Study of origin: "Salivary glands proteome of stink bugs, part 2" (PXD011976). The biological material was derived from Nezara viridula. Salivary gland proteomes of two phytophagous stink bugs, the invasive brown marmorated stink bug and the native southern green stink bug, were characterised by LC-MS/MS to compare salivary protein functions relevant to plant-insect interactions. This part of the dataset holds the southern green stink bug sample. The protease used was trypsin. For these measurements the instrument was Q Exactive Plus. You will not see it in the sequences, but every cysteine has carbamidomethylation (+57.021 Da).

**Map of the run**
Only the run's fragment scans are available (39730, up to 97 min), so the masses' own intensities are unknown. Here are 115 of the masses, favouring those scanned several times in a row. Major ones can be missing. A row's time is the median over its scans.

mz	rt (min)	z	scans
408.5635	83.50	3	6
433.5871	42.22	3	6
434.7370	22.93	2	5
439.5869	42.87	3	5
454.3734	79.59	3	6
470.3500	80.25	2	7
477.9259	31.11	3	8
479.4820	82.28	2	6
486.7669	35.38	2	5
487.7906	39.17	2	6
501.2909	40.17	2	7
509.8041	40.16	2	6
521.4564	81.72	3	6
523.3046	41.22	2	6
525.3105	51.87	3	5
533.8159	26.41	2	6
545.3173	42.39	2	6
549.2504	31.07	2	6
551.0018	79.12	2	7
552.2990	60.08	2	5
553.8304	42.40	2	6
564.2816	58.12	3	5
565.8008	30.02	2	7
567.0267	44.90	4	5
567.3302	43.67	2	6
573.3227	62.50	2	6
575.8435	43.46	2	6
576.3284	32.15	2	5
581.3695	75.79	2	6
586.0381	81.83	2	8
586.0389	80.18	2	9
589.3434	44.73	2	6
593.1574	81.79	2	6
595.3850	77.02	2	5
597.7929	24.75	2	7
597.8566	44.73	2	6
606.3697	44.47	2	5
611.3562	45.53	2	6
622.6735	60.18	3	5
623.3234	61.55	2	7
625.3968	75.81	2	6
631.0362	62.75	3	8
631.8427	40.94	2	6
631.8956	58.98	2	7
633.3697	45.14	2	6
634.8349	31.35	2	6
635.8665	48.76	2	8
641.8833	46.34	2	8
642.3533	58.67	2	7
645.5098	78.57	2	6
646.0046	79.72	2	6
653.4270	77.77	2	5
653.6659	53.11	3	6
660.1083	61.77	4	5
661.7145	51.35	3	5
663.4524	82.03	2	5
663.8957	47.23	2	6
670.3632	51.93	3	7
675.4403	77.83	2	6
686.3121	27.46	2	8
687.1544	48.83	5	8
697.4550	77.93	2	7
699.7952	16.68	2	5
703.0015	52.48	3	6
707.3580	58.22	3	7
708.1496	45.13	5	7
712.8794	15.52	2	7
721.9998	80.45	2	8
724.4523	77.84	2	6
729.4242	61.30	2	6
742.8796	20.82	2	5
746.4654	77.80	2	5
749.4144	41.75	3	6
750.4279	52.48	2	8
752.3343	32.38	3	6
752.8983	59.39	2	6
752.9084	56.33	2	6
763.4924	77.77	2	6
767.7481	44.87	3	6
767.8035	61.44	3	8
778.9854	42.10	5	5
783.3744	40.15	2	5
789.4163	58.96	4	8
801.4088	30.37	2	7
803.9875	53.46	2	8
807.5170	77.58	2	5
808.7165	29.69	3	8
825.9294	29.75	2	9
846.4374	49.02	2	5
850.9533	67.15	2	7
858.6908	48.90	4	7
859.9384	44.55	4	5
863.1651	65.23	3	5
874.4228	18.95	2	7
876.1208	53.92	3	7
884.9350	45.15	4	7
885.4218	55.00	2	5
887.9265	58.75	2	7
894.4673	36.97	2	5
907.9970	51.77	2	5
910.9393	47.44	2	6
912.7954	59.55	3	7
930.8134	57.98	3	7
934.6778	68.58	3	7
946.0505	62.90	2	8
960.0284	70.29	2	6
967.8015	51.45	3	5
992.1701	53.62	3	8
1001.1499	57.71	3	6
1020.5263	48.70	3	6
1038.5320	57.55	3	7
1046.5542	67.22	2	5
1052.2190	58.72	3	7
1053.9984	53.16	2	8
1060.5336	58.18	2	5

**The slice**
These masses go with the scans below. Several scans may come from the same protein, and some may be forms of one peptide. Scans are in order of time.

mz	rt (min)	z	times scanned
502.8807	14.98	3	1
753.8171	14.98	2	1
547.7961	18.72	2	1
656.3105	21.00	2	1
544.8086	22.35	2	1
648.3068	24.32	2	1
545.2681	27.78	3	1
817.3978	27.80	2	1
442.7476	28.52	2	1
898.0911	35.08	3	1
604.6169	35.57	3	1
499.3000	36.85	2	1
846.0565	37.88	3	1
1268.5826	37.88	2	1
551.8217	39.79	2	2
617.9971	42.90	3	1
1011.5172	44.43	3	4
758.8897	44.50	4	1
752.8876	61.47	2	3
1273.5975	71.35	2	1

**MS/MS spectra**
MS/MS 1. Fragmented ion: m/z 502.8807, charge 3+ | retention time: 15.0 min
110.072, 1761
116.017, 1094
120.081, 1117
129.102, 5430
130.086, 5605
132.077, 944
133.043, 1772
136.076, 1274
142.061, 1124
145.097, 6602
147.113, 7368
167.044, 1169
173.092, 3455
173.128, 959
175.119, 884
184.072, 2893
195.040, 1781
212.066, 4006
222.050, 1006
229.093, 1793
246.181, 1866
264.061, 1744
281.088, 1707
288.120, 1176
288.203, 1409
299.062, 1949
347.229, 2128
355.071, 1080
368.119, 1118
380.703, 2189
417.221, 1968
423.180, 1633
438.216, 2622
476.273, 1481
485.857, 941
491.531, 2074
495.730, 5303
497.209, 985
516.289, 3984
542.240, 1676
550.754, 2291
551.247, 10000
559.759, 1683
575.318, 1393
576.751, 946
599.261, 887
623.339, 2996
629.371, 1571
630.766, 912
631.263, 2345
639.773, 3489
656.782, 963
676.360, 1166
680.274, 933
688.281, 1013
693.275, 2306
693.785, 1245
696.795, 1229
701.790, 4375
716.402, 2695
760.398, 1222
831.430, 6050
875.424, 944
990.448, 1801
Marked peaks:
* 147.11 = y1 +K
* 246.18 = y2 +V
* 347.23 = y3 +T
* 476.27 = y4 +E
* 623.34 = y5 +F
* 760.40 = y6 +H
* 380.70 = y6++
* 875.42 = y7 +D
* 438.22 = y7++
* 990.45 = y8 +D
* 495.73 = y8++
* 559.76 = y9++ +Q
* 639.77 = y10++ +C
* 696.80 = y11++ +N
* 229.09 = b2 +NN
* 129.10 = y1-H2O
* 130.09 = y1-NH3
* 550.75 = y9-H2O++
* 551.25 = y9-NH3++
* 630.77 = y10-H2O++
* 631.26 = y10-NH3++
* 688.28 = y11-NH3++
* 212.07 = b2-NH3
* 497.21 = precursor-NH3+++
* 368.12 = internal DDH
* 110.07 = imm H
* 120.08 = imm F
* 133.04 = imm C(cam)
Call: NNCQDDHFETVK (very strong)
Probably mixed in: TADSLVQNR/2 at m/z 502.26, with b2 173.09, y1 175.12, b3 288.12, y3 417.22, y4 516.29, y5 629.37, y6 716.40, y7 831.43

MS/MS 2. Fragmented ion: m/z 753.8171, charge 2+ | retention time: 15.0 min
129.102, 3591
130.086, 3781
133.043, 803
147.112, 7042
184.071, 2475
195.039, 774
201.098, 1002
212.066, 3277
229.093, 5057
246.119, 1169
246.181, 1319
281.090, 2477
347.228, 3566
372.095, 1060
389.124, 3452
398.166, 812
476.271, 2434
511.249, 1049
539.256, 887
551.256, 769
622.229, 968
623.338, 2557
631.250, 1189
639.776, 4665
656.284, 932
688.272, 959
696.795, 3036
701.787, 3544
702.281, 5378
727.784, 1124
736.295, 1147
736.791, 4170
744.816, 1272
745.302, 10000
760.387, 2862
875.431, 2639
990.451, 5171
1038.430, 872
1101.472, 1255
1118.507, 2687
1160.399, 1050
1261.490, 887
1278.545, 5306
Same neutral mass as scan 1, in a different charge state and at about the same time. Recurring here: that scan's y2, y3, y4, y5, y7, y8, y10++ and y11++.
Marked peaks:
* 147.11 = y1 +K
* 246.18 = y2 +V
* 347.23 = y3 +T
* 476.27 = y4 +E
* 623.34 = y5 +F
* 875.43 = y7 +DH
* 990.45 = y8 +D
* 1118.51 = y9 +Q
* 1278.55 = y10 +C
* 639.78 = y10++
* 696.80 = y11++ +N
* 229.09 = b2 +NN
* 389.12 = b3 +C
* 1160.40 = b9
* 129.10 = y1-H2O
* 130.09 = y1-NH3
* 1101.47 = y9-NH3
* 212.07 = b2-NH3
* 372.10 = b3-NH3
* 622.23 = b10-H2O++
* 201.10 = a2
* 744.82 = precursor-H2O++
* 745.30 = precursor-NH3++
* 133.04 = imm C(cam)
Call: NNCQDDHFETVK (very strong)

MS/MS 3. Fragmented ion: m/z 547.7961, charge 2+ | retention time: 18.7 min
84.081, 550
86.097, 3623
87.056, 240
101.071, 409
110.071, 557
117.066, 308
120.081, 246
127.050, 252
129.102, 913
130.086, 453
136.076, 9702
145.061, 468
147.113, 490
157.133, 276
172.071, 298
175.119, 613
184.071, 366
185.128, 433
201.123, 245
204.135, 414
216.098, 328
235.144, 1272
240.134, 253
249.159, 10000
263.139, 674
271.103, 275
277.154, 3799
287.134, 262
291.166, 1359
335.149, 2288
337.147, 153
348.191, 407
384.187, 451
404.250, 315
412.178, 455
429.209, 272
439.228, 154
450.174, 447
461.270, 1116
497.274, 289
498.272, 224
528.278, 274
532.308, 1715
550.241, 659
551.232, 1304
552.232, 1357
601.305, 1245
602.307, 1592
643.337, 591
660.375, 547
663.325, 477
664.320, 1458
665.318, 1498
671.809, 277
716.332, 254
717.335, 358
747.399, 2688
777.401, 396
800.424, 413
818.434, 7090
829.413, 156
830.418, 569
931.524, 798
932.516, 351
Marked peaks:
* 147.11 = y1 +K
* 204.14 = y2 +G
* 291.17 = y3 +S
* 404.25 = y4 +L
* 461.27 = y5 +G
* 532.31 = y6 +A
* 747.40 = y8 +SQ
* 818.43 = y9 +A
* 931.52 = y10 +L
* 277.15 = b2 +YL
* 348.19 = b3 +A
* 129.10 = y1-H2O
* 130.09 = y1-NH3
* 643.34 = y7-NH3
* 800.42 = y9-H2O
* 249.16 = a2
* 117.07 = internal SG-CO
* 127.05 = internal SG-H2O
* 145.06 = internal SG
* 157.13 = internal LA-CO
* 185.13 = internal LA
* 201.12 = internal LS
* 216.10 = internal SQ
* 287.13 = internal ASQ
* 84.08 = imm K-NH3
* 86.10 = imm L/I
* 101.07 = imm Q
* 136.08 = imm Y
Call: YLASQAGLSGK (very strong)

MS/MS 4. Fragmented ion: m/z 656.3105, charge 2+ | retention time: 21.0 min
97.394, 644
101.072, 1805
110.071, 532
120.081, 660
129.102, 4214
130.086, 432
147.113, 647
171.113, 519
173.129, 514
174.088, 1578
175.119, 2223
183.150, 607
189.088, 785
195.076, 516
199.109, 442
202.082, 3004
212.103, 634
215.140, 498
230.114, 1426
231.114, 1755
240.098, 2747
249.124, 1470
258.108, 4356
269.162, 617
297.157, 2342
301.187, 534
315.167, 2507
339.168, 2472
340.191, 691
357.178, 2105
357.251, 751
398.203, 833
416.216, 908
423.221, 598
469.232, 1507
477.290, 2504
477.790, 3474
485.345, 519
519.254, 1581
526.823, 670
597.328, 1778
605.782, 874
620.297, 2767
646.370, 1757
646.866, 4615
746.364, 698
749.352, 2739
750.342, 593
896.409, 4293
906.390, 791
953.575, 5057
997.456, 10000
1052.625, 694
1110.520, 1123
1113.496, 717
Marked peaks:
* 175.12 = y1 +R
* 519.25 = y4 +SQE
* 620.30 = y5 +T
* 749.35 = y6 +E
* 896.41 = y7 +F
* 997.46 = y8 +T
* 202.08 = b2 +NS
* 315.17 = b3 +I
* 416.22 = b4 +T
* 297.16 = b3-H2O
* 398.20 = b4-H2O
* 174.09 = a2
* 101.07 = imm Q
* 120.08 = imm F
Call: NSITFETSQER (very strong)

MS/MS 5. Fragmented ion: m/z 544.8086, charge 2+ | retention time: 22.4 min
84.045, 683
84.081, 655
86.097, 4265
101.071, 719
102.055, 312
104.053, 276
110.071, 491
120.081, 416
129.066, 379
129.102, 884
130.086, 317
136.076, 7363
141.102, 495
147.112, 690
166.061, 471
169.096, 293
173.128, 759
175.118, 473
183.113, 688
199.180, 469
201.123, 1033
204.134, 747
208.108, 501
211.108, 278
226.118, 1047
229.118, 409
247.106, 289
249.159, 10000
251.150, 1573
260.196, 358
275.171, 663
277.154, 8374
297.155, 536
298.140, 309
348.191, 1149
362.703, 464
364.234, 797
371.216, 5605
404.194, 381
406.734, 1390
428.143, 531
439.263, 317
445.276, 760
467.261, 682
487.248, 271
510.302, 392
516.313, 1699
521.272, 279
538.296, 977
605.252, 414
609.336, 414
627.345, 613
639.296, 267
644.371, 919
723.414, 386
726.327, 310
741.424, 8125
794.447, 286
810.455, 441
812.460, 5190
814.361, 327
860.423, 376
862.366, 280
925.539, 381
Marked peaks:
* 147.11 = y1 +K
* 204.13 = y2 +G
* 275.17 = y3 +A
* 445.28 = y5 +GL
* 516.31 = y6 +A
* 644.37 = y7 +Q
* 741.42 = y8 +P
* 371.22 = y8++
* 812.46 = y9 +A
* 406.73 = y9++
* 925.54 = y10 +L
* 277.15 = b2 +YL
* 348.19 = b3 +A
* 129.10 = y1-H2O
* 130.09 = y1-NH3
* 627.35 = y7-NH3
* 362.70 = y8-NH3++
* 249.16 = a2
* 129.07 = internal AG
* 141.10 = internal AP-CO
* 169.10 = internal AP
* 226.12 = internal PQ
* 297.16 = internal APQ
* 467.26 = internal PQAGL
* 538.30 = internal PQAGLA
* 84.05 = imm Q-NH3
* 84.08 = imm K-NH3
* 86.10 = imm L/I
* 101.07 = imm Q
* 136.08 = imm Y
Call: YLAPQAGLAGK (very strong)

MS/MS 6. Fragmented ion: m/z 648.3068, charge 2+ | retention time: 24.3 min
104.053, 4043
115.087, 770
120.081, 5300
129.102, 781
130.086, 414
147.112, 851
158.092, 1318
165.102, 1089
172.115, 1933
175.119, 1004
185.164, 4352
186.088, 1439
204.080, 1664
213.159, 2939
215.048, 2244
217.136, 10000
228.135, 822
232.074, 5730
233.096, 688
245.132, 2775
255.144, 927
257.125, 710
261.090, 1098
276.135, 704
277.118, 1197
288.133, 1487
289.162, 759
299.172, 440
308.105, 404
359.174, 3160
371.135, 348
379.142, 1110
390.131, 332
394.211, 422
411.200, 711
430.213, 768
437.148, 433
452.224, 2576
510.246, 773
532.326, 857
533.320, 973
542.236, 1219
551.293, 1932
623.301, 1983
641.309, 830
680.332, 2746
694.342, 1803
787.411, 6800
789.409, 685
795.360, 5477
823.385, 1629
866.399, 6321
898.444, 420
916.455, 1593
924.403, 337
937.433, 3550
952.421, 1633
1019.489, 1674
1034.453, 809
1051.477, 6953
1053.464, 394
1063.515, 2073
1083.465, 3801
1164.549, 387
Marked peaks:
* 175.12 = y1 +R
* 289.16 = y2 +N
* 452.22 = y3 +Y
* 551.29 = y4 +V
* 680.33 = y5 +E
* 795.36 = y6 +D
* 866.40 = y7 +A
* 937.43 = y8 +A
* 1051.48 = y9 +N
* 1164.55 = y10 +L
* 245.13 = b2 +ML
* 359.17 = b3 +N
* 430.21 = b4 +A
* 158.09 = y1-NH3
* 1034.45 = y9-NH3
* 217.14 = a2
* 186.09 = internal NA
* 228.14 = internal LN
* 257.13 = internal NAA
* 299.17 = internal LNA
* 104.05 = imm M
Call: MLNAADEVYNR (very strong)

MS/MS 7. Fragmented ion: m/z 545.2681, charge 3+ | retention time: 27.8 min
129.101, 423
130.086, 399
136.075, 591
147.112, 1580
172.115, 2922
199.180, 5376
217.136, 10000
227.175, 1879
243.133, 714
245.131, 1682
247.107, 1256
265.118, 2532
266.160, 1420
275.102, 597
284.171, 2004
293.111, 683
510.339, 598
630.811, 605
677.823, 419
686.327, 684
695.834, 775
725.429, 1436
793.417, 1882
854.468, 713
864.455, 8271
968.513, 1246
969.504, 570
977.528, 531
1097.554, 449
Marked peaks:
* 147.11 = y1 +K
* 284.17 = y2 +H
* 510.34 = y4 +LL
* 725.43 = y6 +SQ
* 854.47 = y7 +E
* 968.51 = y8 +N
* 1097.55 = y9 +E
* 630.81 = y10++ +Y
* 245.13 = b2 +MI
* 129.10 = y1-H2O
* 130.09 = y1-NH3
* 266.16 = y2-H2O
* 686.33 = y11-H2O++
* 217.14 = a2
* 199.18 = internal LL-CO
* 227.18 = internal LL
* 243.13 = internal IE
* 265.12 = internal EY-CO
* 275.10 = internal EY-H2O
* 293.11 = internal EY
* 136.08 = imm Y
Call: MIEYENESQLLHK (very strong)

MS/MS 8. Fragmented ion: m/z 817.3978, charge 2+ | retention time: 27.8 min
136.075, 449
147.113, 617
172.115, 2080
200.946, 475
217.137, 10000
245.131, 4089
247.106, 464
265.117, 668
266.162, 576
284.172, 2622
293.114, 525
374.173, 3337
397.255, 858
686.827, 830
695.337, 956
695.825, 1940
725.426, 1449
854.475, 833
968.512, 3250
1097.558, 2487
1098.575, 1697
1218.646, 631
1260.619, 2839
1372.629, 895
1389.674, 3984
The same neutral mass as scan 7, at another charge and at about the same time. The peaks in common include that scan's b2, y1, y2, y6, y7, y8 and y9.
Marked peaks:
* 147.11 = y1 +K
* 284.17 = y2 +H
* 397.26 = y3 +L
* 725.43 = y6 +SQL
* 854.48 = y7 +E
* 968.51 = y8 +N
* 1097.56 = y9 +E
* 1260.62 = y10 +Y
* 1389.67 = y11 +E
* 695.34 = y11++
* 245.13 = b2 +MI
* 374.17 = b3 +E
* 266.16 = y2-H2O
* 1372.63 = y11-NH3
* 686.83 = y11-NH3++
* 217.14 = a2
* 265.12 = internal EY-CO
* 293.11 = internal EY
* 136.08 = imm Y
Call: MIEYENESQLLHK (very strong)

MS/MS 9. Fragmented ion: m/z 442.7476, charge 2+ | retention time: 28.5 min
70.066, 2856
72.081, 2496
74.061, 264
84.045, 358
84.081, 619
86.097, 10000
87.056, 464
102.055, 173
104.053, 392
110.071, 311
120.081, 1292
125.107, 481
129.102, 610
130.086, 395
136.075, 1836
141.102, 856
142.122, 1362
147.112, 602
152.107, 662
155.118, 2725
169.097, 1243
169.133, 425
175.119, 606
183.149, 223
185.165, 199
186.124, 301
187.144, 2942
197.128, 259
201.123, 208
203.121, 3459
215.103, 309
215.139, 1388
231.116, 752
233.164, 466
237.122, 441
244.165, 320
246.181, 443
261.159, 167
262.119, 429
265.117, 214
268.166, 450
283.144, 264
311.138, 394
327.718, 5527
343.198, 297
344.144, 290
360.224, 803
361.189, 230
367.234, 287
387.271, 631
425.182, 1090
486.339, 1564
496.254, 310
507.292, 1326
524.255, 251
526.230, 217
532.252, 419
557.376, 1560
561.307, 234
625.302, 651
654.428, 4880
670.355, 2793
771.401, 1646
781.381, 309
Marked peaks:
* 147.11 = y1 +K
* 246.18 = y2 +V
* 360.22 = y3 +N
* 507.29 = y4 +F
* 670.36 = y5 +Y
* 771.40 = y6 +T
* 215.14 = b2 +LT
* 129.10 = y1-H2O
* 130.09 = y1-NH3
* 343.20 = y3-NH3
* 197.13 = b2-H2O
* 187.14 = a2
* 237.12 = internal TY-CO
* 262.12 = internal FN
* 265.12 = internal TY
* 283.14 = internal YF-CO
* 311.14 = internal YF
* 361.19 = internal FNV
* 425.18 = internal YFN
* 526.23 = internal TYFN
* 72.08 = imm V
* 74.06 = imm T
* 84.08 = imm K-NH3
* 86.10 = imm L/I
* 87.06 = imm N
* 120.08 = imm F
* 136.08 = imm Y
Call: LTYFNVK (very strong)
Probably mixed in: VMPAVVIR/2 at m/z 442.77, with y1 175.12, b2 231.12, y3 387.27, y4 486.34, y5 557.38, y6 654.43

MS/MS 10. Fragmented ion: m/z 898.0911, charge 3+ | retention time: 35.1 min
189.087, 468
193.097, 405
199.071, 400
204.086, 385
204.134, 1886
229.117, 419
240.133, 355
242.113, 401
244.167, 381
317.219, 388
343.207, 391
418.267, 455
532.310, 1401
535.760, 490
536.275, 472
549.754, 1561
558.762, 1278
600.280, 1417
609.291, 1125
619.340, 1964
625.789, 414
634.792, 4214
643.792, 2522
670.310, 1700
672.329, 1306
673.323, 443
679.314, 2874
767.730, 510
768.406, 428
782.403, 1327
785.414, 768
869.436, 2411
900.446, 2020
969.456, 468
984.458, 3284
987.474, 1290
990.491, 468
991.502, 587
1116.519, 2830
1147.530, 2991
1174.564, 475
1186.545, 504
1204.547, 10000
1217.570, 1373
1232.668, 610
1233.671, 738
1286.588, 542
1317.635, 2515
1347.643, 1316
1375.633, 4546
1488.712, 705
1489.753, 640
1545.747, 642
Marked peaks:
* 204.13 = y2 +GK
* 317.22 = y3 +L
* 418.27 = y4 +T
* 532.31 = y5 +N
* 619.34 = y6 +S
* 782.40 = y7 +Y
* 869.44 = y8 +S
* 984.46 = y9 +D
* 1147.53 = y10 +Y
* 1204.55 = y11 +G
* 1317.64 = y12 +I
* 672.33 = b6
* 785.41 = b7 +L
* 900.45 = b8 +D
* 987.47 = b9 +S
* 1116.52 = b10 +E
* 558.76 = b10++
* 1217.57 = b11 +T
* 609.29 = b11++
* 1375.63 = b13 +SA
* 1488.71 = b14 +I
* 1545.75 = b15 +G
* 1186.55 = y11-H2O
* 969.46 = b9-H2O
* 549.75 = b10-H2O++
* 600.28 = b11-H2O++
* 1286.59 = b12-H2O
* 643.79 = b12-H2O++
* 679.31 = b13-H2O++
* 1347.64 = a13
* 189.09 = internal TS
* 229.12 = internal DL
Call: RIGETDLDSETSAIGYDSYSNTLGK (very strong)

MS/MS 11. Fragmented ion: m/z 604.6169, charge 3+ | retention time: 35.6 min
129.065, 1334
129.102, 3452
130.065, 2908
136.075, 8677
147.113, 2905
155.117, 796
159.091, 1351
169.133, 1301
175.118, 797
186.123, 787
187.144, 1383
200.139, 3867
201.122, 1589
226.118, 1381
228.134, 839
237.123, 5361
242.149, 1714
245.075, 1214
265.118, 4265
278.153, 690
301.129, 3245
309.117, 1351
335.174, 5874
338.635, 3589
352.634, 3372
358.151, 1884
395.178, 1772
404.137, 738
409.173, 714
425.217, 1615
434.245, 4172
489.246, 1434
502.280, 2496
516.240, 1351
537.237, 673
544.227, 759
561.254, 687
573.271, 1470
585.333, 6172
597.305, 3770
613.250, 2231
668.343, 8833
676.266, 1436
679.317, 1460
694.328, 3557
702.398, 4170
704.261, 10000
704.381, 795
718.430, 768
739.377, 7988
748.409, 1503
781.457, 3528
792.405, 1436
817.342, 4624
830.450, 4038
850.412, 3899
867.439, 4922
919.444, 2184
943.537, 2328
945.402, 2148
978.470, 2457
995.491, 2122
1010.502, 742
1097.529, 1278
Marked peaks:
* 147.11 = y1 +K
* 278.15 = y2 +M
* 335.17 = y3 +G
* 434.25 = y4 +V
* 597.31 = y5 +Y
* 668.34 = y6 +A
* 739.38 = y7 +A
* 867.44 = y8 +Q
* 995.49 = y9 +Q
* 301.13 = b2 +YH
* 358.15 = b3 +G
* 544.23 = b4 +W
* 704.26 = b5 +C
* 352.63 = b5++
* 817.34 = b6 +I
* 409.17 = b6++
* 945.40 = b7 +Q
* 537.24 = b8++ +Q
* 129.10 = y1-H2O
* 850.41 = y8-NH3
* 978.47 = y9-NH3
* 676.27 = a5
* 242.15 = internal IQ
* 404.14 = internal GWC
* 136.08 = imm Y
* 159.09 = imm W
Call: YHGWCIQQAAYVGMK (very strong)

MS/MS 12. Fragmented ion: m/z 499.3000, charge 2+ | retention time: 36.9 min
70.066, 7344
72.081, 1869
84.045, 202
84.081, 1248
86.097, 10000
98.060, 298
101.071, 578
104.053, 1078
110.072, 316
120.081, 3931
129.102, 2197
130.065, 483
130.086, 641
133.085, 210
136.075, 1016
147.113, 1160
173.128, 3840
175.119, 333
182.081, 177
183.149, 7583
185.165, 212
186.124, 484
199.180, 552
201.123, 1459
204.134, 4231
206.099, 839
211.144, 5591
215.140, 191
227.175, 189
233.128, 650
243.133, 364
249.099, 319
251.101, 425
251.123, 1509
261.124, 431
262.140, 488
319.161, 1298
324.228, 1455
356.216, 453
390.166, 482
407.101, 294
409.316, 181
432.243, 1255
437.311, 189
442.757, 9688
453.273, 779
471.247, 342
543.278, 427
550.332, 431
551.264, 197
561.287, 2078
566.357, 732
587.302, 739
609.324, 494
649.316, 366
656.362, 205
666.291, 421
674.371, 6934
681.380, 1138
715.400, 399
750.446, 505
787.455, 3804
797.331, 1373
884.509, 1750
Marked peaks:
* 147.11 = y1 +K
* 204.13 = y2 +G
* 319.16 = y3 +D
* 432.24 = y4 +I
* 561.29 = y5 +E
* 674.37 = y6 +L
* 787.46 = y7 +I
* 884.51 = y8 +P
* 442.76 = y8++
* 211.14 = b2 +LP
* 324.23 = b3 +I
* 437.31 = b4 +L
* 566.36 = b5 +E
* 129.10 = y1-H2O
* 130.09 = y1-NH3
* 186.12 = y2-H2O
* 543.28 = y5-H2O
* 656.36 = y6-H2O
* 183.15 = a2
* 409.32 = a4
* 199.18 = internal IL-CO
* 215.14 = internal LE-CO
* 227.18 = internal IL
* 243.13 = internal LE
* 356.22 = internal ILE
* 453.27 = internal PILE
* 471.25 = internal LEID
* 681.38 = internal PILEID
* 70.07 = imm P
* 84.05 = imm E-H2O
* 84.08 = imm K-NH3
* 86.10 = imm L/I
Call: LPILEIDGK (very strong)

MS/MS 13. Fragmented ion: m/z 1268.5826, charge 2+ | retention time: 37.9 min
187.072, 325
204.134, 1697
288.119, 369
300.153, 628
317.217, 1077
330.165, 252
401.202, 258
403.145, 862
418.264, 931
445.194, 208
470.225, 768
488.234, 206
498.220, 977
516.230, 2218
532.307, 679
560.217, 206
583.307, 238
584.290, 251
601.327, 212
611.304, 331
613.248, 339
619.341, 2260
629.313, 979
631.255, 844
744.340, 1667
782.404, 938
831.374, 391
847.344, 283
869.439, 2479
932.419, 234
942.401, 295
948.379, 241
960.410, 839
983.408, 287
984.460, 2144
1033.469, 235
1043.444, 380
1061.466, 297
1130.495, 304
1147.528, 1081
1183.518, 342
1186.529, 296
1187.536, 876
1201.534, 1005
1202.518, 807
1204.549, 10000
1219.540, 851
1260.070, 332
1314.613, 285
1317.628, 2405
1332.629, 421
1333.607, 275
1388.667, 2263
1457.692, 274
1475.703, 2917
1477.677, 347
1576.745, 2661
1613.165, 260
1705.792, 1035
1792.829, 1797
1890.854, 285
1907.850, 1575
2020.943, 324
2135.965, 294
Against scan 10, the neutral mass is about 156.10 Da lighter. Recurring here: scan 10's y5, y6, y7, y8, y9, y10, y11 and y12. Shifted by that mass: scan 10's b6 to 516.23 (b5 here), b7 to 629.31 (b6 here), b8 to 744.34 (b7 here), b9 to 831.37 (b8 here), b10 to 960.41 (b9 here).
Marked peaks:
* 204.13 = y2 +GK
* 317.22 = y3 +L
* 418.26 = y4 +T
* 532.31 = y5 +N
* 619.34 = y6 +S
* 782.40 = y7 +Y
* 869.44 = y8 +S
* 984.46 = y9 +D
* 1147.53 = y10 +Y
* 1204.55 = y11 +G
* 1317.63 = y12 +I
* 1388.67 = y13 +A
* 1475.70 = y14 +S
* 1576.75 = y15 +T
* 1705.79 = y16 +E
* 1792.83 = y17 +S
* 1907.85 = y18 +D
* 2020.94 = y19 +L
* 2135.97 = y20 +D
* 1183.52 = y22++ +ET
* 300.15 = b3 +IGE
* 401.20 = b4 +T
* 516.23 = b5 +D
* 629.31 = b6 +L
* 744.34 = b7 +D
* 831.37 = b8 +S
* 960.41 = b9 +E
* 1061.47 = b10 +T
* 1219.54 = b12 +SA
* 1332.63 = b13 +I
* 601.33 = y6-H2O
* 1186.53 = y11-H2O
* 1187.54 = y11-NH3
* 1457.69 = y14-H2O
* 498.22 = b5-H2O
* 611.30 = b6-H2O
* 942.40 = b9-H2O
* 1043.44 = b10-H2O
* 1130.50 = b11-H2O
* 1201.53 = b12-H2O
* 1314.61 = b13-H2O
* 488.23 = a5
* 932.42 = a9
* 1033.47 = a10
* 1260.07 = precursor-NH3++
* 187.07 = internal GE
* 288.12 = internal GET
* 330.17 = internal TDL
* 403.15 = internal GETD
* 445.19 = internal TDLD
Call: IGETDLDSETSAIGYDSYSNTLGK (very strong)

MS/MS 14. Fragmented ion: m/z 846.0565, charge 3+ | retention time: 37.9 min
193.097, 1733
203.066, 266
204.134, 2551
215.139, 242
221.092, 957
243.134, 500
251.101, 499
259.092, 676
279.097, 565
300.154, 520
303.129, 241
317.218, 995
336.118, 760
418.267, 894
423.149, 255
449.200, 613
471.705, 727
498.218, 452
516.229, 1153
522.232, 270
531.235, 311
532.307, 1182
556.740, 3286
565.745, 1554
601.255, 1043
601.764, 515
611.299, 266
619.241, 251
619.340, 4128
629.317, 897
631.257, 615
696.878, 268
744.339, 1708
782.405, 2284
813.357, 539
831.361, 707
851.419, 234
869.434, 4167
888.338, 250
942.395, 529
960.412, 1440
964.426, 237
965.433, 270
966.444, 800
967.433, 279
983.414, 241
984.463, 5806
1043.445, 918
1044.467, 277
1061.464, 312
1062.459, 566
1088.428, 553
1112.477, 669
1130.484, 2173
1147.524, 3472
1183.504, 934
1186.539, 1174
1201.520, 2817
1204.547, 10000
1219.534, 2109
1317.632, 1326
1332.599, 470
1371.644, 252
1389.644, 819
Same neutral mass as scan 13, in a different charge state and at about the same time. Shared peaks include scan 13's y5, y6, y7, y8, y9, y10, y11 and y12.
Marked peaks:
* 204.13 = y2 +GK
* 317.22 = y3 +L
* 418.27 = y4 +T
* 532.31 = y5 +N
* 619.34 = y6 +S
* 782.41 = y7 +Y
* 869.43 = y8 +S
* 984.46 = y9 +D
* 1147.52 = y10 +Y
* 1204.55 = y11 +G
* 1317.63 = y12 +I
* 300.15 = b3 +IGE
* 516.23 = b5 +TD
* 629.32 = b6 +L
* 744.34 = b7 +D
* 831.36 = b8 +S
* 960.41 = b9 +E
* 1061.46 = b10 +T
* 1219.53 = b12 +SA
* 1389.64 = b14 +IG
* 851.42 = y8-H2O
* 966.44 = y9-H2O
* 967.43 = y9-NH3
* 1186.54 = y11-H2O
* 498.22 = b5-H2O
* 611.30 = b6-H2O
* 813.36 = b8-H2O
* 942.40 = b9-H2O
* 1043.45 = b10-H2O
* 1130.48 = b11-H2O
* 1201.52 = b12-H2O
* 193.10 = internal GY-CO
* 203.07 = internal DS
* 215.14 = internal TL
* 221.09 = internal GY
* 251.10 = internal SY
* 279.10 = internal YD
* 303.13 = internal SNT
* 336.12 = internal GYD
* 423.15 = internal GYDS
* 449.20 = internal IGYD
Call: IGETDLDSETSAIGYDSYSNTLGK (very strong)

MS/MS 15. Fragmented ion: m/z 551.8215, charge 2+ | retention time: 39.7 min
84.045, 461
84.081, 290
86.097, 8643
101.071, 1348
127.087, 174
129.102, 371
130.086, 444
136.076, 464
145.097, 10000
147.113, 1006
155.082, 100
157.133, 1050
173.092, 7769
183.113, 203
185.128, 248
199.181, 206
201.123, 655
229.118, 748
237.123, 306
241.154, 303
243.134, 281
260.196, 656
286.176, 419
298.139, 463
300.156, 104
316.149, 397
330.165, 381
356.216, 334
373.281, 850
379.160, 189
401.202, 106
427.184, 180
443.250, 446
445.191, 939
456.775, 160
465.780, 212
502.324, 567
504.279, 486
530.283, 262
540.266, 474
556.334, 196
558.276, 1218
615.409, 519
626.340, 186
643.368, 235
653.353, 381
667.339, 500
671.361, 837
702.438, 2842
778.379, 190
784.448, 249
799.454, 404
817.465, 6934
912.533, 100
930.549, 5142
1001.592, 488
Marked peaks:
* 147.11 = y1 +K
* 260.20 = y2 +L
* 373.28 = y3 +L
* 502.32 = y4 +E
* 615.41 = y5 +L
* 702.44 = y6 +S
* 817.47 = y7 +D
* 930.55 = y8 +I
* 465.78 = y8++
* 1001.59 = y9 +A
* 173.09 = b2 +TA
* 286.18 = b3 +I
* 401.20 = b4 +D
* 129.10 = y1-H2O
* 130.09 = y1-NH3
* 799.45 = y7-H2O
* 912.53 = y8-H2O
* 456.78 = y8-H2O++
* 155.08 = b2-H2O
* 145.10 = a2
* 157.13 = internal AI-CO
* 183.11 = internal SL-H2O
* 185.13 = internal AI
* 201.12 = internal SL
* 229.12 = internal ID
* 243.13 = internal LE
* 298.14 = internal IDS-H2O
* 300.16 = internal AID
* 316.15 = internal IDS
* 330.17 = internal SLE
* 356.22 = internal LEL
* 443.25 = internal SLEL
* 445.19 = internal DSLE
* 84.05 = imm E-H2O
* 84.08 = imm K-NH3
* 86.10 = imm L/I
Call: TAIDSLELLK (very strong)

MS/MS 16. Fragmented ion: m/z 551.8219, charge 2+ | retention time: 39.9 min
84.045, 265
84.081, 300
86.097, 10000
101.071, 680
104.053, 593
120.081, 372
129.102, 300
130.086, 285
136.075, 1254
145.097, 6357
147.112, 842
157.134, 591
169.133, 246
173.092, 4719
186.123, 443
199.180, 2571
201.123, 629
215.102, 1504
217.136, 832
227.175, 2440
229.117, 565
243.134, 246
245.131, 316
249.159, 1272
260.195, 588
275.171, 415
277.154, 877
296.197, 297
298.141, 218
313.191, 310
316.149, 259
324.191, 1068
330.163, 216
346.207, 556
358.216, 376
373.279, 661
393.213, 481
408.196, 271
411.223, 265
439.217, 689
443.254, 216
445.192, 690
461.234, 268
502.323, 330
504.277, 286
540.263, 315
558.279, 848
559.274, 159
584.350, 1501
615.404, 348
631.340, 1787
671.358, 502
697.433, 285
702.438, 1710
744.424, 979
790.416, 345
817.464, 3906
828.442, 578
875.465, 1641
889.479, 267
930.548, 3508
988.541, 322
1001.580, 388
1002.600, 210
Same precursor as scan 15 and at about the same time. The peaks in common include scan 15's y2, y3, y4, y5, y6, y7, y8 and y9.
Marked peaks:
* 147.11 = y1 +K
* 260.20 = y2 +L
* 373.28 = y3 +L
* 502.32 = y4 +E
* 615.40 = y5 +L
* 702.44 = y6 +S
* 817.46 = y7 +D
* 930.55 = y8 +I
* 1001.58 = y9 +A
* 173.09 = b2 +TA
* 129.10 = y1-H2O
* 130.09 = y1-NH3
* 145.10 = a2
* 199.18 = internal LL-CO
* 201.12 = internal SL
* 227.18 = internal LL
* 229.12 = internal ID
* 243.13 = internal LE
* 298.14 = internal IDS-H2O
* 316.15 = internal IDS
* 330.16 = internal SLE
* 445.19 = internal DSLE
* 84.05 = imm E-H2O
* 84.08 = imm K-NH3
* 86.10 = imm L/I
Call: TAIDSLELLK (very strong)

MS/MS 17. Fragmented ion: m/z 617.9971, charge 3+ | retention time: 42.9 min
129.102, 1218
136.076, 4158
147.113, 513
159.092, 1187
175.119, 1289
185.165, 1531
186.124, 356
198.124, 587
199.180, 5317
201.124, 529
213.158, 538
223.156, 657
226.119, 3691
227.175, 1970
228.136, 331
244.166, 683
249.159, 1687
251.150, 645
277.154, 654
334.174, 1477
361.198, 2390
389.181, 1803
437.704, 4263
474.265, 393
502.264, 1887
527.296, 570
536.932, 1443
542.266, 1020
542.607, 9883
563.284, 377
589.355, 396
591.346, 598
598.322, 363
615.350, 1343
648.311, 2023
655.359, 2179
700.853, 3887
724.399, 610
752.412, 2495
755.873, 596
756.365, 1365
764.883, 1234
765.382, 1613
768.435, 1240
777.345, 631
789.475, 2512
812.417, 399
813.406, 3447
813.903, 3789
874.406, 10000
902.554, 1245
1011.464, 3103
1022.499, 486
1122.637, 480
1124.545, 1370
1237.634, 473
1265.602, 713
Marked peaks:
* 175.12 = y1 +R
* 361.20 = y2 +W
* 648.31 = y5 +TGE
* 777.35 = y6 +E
* 389.18 = y6++
* 874.41 = y7 +P
* 437.70 = y7++
* 1011.46 = y8 +H
* 1124.55 = y9 +L
* 1237.63 = y10 +L
* 700.85 = y11++ +Y
* 764.88 = y12++ +Q
* 813.41 = y13++ +P
* 542.61 = y13+++
* 227.18 = b2 +LL
* 615.35 = b5 +PQY
* 755.87 = y12-H2O++
* 756.37 = y12-NH3++
* 598.32 = b5-NH3
* 199.18 = a2
* 198.12 = internal PQ-CO
* 223.16 = internal LH-CO
* 226.12 = internal PQ
* 249.16 = internal YL-CO
* 251.15 = internal LH
* 277.15 = internal YL
* 502.26 = internal LPQY
* 527.30 = internal YLLH
* 752.41 = internal PQYLLH
* 136.08 = imm Y
* 159.09 = imm W
* 765.38 = y12++ isotope
* 813.90 = y13++ isotope
Call: LLPQYLLHPETGEWR (very strong)

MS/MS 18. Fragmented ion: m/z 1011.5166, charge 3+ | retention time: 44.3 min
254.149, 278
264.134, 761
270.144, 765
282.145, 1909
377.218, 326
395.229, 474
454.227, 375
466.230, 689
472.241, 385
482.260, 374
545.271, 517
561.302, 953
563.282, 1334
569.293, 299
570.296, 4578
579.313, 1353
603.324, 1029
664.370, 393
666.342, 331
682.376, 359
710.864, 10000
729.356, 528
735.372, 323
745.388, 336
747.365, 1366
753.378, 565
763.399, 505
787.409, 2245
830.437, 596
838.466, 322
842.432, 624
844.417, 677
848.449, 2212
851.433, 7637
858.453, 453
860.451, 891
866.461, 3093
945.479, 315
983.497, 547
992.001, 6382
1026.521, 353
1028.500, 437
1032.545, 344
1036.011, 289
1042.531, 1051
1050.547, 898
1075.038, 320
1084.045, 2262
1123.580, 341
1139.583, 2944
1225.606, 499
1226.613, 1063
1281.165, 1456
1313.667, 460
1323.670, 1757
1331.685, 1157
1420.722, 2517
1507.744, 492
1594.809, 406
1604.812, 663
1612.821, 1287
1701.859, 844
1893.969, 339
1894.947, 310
Marked peaks:
* 603.32 = y5
* 787.41 = y7 +PS
* 858.45 = y8 +A
* 945.48 = y9 +S
* 1042.53 = y10 +P
* 1139.58 = y11 +P
* 570.30 = y11++
* 1226.61 = y12 +S
* 1323.67 = y13 +P
* 1420.72 = y14 +P
* 710.86 = y14++
* 1507.74 = y15 +S
* 1604.81 = y16 +P
* 1701.86 = y17 +P
* 851.43 = y17++
* 992.00 = y20++ +PPS
* 1084.05 = y22++ +PS
* 1281.17 = y26++
* 472.24 = b5
* 569.29 = b6 +P
* 666.34 = b7 +P
* 753.38 = b8 +S
* 866.46 = b9 +L
* 1050.55 = b11 +PS
* 1331.69 = b14 +PPS
* 1612.82 = b17 +PPS
* 1893.97 = b20 +PPS
* 842.43 = y17-H2O++
* 983.50 = y20-NH3++
* 1026.52 = y21-H2O++
* 1075.04 = y22-H2O++
* 270.14 = b3-H2O
* 454.23 = b5-H2O
* 735.37 = b8-H2O
* 848.45 = b9-H2O
* 1032.55 = b11-H2O
* 1313.67 = b14-H2O
* 1594.81 = b17-H2O
* 838.47 = a9
* 264.13 = internal PSP-H2O
* 282.15 = internal PSP
* 395.23 = internal LPSP
* 466.23 = internal PSPPS
* 482.26 = internal PSLPS
* 563.28 = internal PSPPSP
* 579.31 = internal PSPPSL
Call: SSLPSPPSLPSPPSPPSPPSPPSAPSPPSFR (very strong)

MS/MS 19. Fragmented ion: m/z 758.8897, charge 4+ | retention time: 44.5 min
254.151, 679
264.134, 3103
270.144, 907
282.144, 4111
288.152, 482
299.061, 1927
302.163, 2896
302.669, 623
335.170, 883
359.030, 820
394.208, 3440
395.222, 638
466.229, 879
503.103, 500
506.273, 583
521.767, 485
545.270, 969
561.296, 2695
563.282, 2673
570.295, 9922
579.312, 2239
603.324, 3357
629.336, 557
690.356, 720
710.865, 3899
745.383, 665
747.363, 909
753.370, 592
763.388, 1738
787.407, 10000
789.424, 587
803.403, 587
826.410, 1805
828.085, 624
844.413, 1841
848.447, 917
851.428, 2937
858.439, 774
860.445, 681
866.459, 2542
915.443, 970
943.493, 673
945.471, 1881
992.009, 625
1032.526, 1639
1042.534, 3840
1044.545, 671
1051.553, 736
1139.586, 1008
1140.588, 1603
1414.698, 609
Same neutral mass as scan 18, in a different charge state and at about the same time. Shared peaks include scan 18's y8, y9, y10, y11, y11++, y14++, y17++ and y20++.
Marked peaks:
* 506.27 = y4
* 603.32 = y5 +P
* 302.16 = y5++
* 690.36 = y6 +S
* 787.41 = y7 +P
* 394.21 = y7++
* 858.44 = y8 +A
* 945.47 = y9 +S
* 1042.53 = y10 +P
* 521.77 = y10++
* 1139.59 = y11 +P
* 570.30 = y11++
* 710.87 = y14++ +PPS
* 851.43 = y17++ +PPS
* 943.49 = y19++ +PS
* 992.01 = y20++ +P
* 1140.59 = y23++ +LPS
* 288.15 = b3 +SSL
* 753.37 = b8
* 866.46 = b9 +L
* 561.30 = y11-H2O++
* 745.38 = y15-H2O++
* 270.14 = b3-H2O
* 848.45 = b9-H2O
* 1032.53 = b11-H2O
* 264.13 = internal PSP-H2O
* 282.14 = internal PSP
* 466.23 = internal PSPPS
* 563.28 = internal PSPPSP
* 579.31 = internal PSPPSL
Call: SSLPSPPSLPSPPSPPSPPSPPSAPSPPSFR (very strong)

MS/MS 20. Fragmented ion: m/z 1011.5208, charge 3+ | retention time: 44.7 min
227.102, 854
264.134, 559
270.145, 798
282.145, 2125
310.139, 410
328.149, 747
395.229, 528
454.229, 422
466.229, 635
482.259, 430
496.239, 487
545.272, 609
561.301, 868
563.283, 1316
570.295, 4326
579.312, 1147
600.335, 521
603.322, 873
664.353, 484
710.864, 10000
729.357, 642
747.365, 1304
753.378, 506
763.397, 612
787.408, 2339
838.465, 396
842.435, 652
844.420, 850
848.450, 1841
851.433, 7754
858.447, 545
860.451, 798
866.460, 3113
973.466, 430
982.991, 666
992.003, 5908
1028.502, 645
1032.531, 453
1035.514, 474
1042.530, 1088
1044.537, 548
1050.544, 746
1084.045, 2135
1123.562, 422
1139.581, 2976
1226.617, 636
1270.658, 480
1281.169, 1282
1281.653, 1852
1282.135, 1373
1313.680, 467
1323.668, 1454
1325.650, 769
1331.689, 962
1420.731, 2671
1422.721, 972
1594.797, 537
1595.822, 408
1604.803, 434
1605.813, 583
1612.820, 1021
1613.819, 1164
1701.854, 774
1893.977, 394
The same neutral mass as scan 19, at another charge and at about the same time. Shared peaks include scan 19's y7, y8, y10, y11, y11++, y14++, y17++ and y20++.
Marked peaks:
* 603.32 = y5
* 787.41 = y7 +PS
* 858.45 = y8 +A
* 1042.53 = y10 +PS
* 1139.58 = y11 +P
* 570.30 = y11++
* 1226.62 = y12 +S
* 1323.67 = y13 +P
* 1420.73 = y14 +P
* 710.86 = y14++
* 1604.80 = y16 +PS
* 1701.85 = y17 +P
* 851.43 = y17++
* 992.00 = y20++ +PPS
* 1035.51 = y21++ +S
* 1084.05 = y22++ +P
* 753.38 = b8
* 866.46 = b9 +L
* 1050.54 = b11 +PS
* 1331.69 = b14 +PPS
* 1612.82 = b17 +PPS
* 1893.98 = b20 +PPS
* 842.44 = y17-H2O++
* 982.99 = y20-H2O++
* 270.15 = b3-H2O
* 454.23 = b5-H2O
* 848.45 = b9-H2O
* 1032.53 = b11-H2O
* 1313.68 = b14-H2O
* 1594.80 = b17-H2O
* 838.47 = a9
* 264.13 = internal PSP-H2O
* 282.15 = internal PSP
* 395.23 = internal LPSP
* 466.23 = internal PSPPS
* 482.26 = internal PSLPS
* 563.28 = internal PSPPSP
* 579.31 = internal PSPPSL
* 1605.81 = y16 isotope
* 1613.82 = b17 isotope
Call: SSLPSPPSLPSPPSPPSPPSPPSAPSPPSFR (very strong)

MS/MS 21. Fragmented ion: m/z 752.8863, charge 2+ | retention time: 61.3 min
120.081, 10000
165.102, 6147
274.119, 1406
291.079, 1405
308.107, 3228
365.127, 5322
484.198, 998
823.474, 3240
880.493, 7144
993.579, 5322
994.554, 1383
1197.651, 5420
Marked peaks:
* 823.47 = y7
* 880.49 = y8 +G
* 993.58 = y9 +L
* 1197.65 = y11 +GF
* 308.11 = b2 +FC
* 365.13 = b3 +G
* 120.08 = imm F
Call: FCGFLGPVFSFVK (strong)

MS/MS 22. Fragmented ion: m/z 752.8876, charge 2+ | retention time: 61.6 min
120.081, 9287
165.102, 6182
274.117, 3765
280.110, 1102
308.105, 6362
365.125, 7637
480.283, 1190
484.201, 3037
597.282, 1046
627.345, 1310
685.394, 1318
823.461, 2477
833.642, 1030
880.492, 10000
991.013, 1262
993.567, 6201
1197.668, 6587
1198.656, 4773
Same precursor as scan 21 and at about the same time. Shared peaks include scan 21's b2, b3, y7, y8, y9 and y11.
Marked peaks:
* 480.28 = y4
* 627.35 = y5 +F
* 823.46 = y7 +PV
* 880.49 = y8 +G
* 993.57 = y9 +L
* 1197.67 = y11 +GF
* 308.11 = b2 +FC
* 365.13 = b3 +G
* 280.11 = a2
* 120.08 = imm F
Call: FCGFLGPVFSFVK (very strong)

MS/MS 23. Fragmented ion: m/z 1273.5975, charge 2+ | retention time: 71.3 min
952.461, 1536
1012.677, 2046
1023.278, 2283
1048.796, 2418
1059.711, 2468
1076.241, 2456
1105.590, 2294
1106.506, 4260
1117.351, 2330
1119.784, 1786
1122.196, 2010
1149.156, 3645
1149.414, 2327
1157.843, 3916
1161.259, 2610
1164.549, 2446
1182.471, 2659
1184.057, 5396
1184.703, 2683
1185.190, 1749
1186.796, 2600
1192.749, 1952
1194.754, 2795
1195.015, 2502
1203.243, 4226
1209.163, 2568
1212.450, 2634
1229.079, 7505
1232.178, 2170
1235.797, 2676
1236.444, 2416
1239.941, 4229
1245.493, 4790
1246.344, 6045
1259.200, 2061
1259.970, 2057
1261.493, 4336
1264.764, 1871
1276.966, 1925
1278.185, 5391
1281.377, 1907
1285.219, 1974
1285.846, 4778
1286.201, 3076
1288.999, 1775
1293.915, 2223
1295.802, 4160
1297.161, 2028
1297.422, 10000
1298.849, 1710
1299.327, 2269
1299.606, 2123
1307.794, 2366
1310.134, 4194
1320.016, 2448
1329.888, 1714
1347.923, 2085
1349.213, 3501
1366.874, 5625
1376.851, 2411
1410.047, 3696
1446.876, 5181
Marked peaks: nothing assigned
Call: unknown

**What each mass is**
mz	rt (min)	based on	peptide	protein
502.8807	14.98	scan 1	NNCQDDHFETVK	Glycolipid transfer protein domain-containing protein (A0A9P0MXN1)
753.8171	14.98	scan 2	NNCQDDHFETVK	Glycolipid transfer protein domain-containing protein (A0A9P0MXN1)
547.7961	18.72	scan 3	YLASQAGLSGK	glutathione transferase (A0A9P0MZ82)
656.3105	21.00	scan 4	NSITFETSQER	Uncharacterized protein (A0A9P0E949)
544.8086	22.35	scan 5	YLAPQAGLAGK	a variant or close relative of glutathione transferase (A0A9P0MZ82)
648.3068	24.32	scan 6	MLNAADEVYNR	Glycolipid transfer protein domain-containing protein (A0A9P0MXN1)
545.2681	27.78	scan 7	MIEYENESQLLHK	Glycolipid transfer protein domain-containing protein (A0A9P0MXN1)
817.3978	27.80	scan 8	MIEYENESQLLHK	Glycolipid transfer protein domain-containing protein (A0A9P0MXN1)
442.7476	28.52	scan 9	LTYFNVK	glutathione transferase (A0A9P0MZ82)
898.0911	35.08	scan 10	RIGETDLDSETSAIGYDSYSNTLGK	Glycolipid transfer protein domain-containing protein (A0A9P0MXN1)
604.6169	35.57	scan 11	YHGWCIQQAAYVGMK	Glycolipid transfer protein domain-containing protein (A0A9P0MXN1)
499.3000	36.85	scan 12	LPILEIDGK	glutathione transferase (A0A9P0MZ82)
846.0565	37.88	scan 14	IGETDLDSETSAIGYDSYSNTLGK	Glycolipid transfer protein domain-containing protein (A0A9P0MXN1)
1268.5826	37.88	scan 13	IGETDLDSETSAIGYDSYSNTLGK	Glycolipid transfer protein domain-containing protein (A0A9P0MXN1)
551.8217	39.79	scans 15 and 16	TAIDSLELLK	Uncharacterized protein (A0A9P0HJH7)
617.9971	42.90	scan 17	LLPQYLLHPETGEWR	Uncharacterized protein (A0A9P0E949)
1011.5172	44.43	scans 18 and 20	SSLPSPPSLPSPPSPPSPPSPPSAPSPPSFR	Uncharacterized protein (A0A9P0HJH7)
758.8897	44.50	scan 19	SSLPSPPSLPSPPSPPSPPSPPSAPSPPSFR	Uncharacterized protein (A0A9P0HJH7)
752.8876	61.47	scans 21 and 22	FCGFLGPVFSFVK	Glycolipid transfer protein domain-containing protein (A0A9P0MXN1)
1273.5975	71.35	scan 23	unlabelled	-

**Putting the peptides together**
- Scans 1, 2, 6, 7, 8, 10, 11, 13, 14, 21 and 22: 7 peptides of Glycolipid transfer protein domain-containing protein (NEZAVI_LOCUS15631, A0A9P0MXN1). These scans cover residues 42-54, 69-80, 82-94, 120-159 and 186-196 of its 210 residues.
- Scans 3, 5, 9 and 12: 4 peptides of glutathione transferase (NEZAVI_LOCUS15466, A0A9P0MZ82) or of its close relatives.
- Scans 4 and 17: 2 peptides of Uncharacterized protein (NEZAVI_LOCUS4516, A0A9P0E949). These scans cover residues 427-441 and 1083-1093 of its 1133 residues.
- Scans 15, 16, 18, 19 and 20: 2 peptides of Uncharacterized protein (NEZAVI_LOCUS11614, A0A9P0HJH7). These scans cover residues 11-20 and 44-74 of its 208 residues.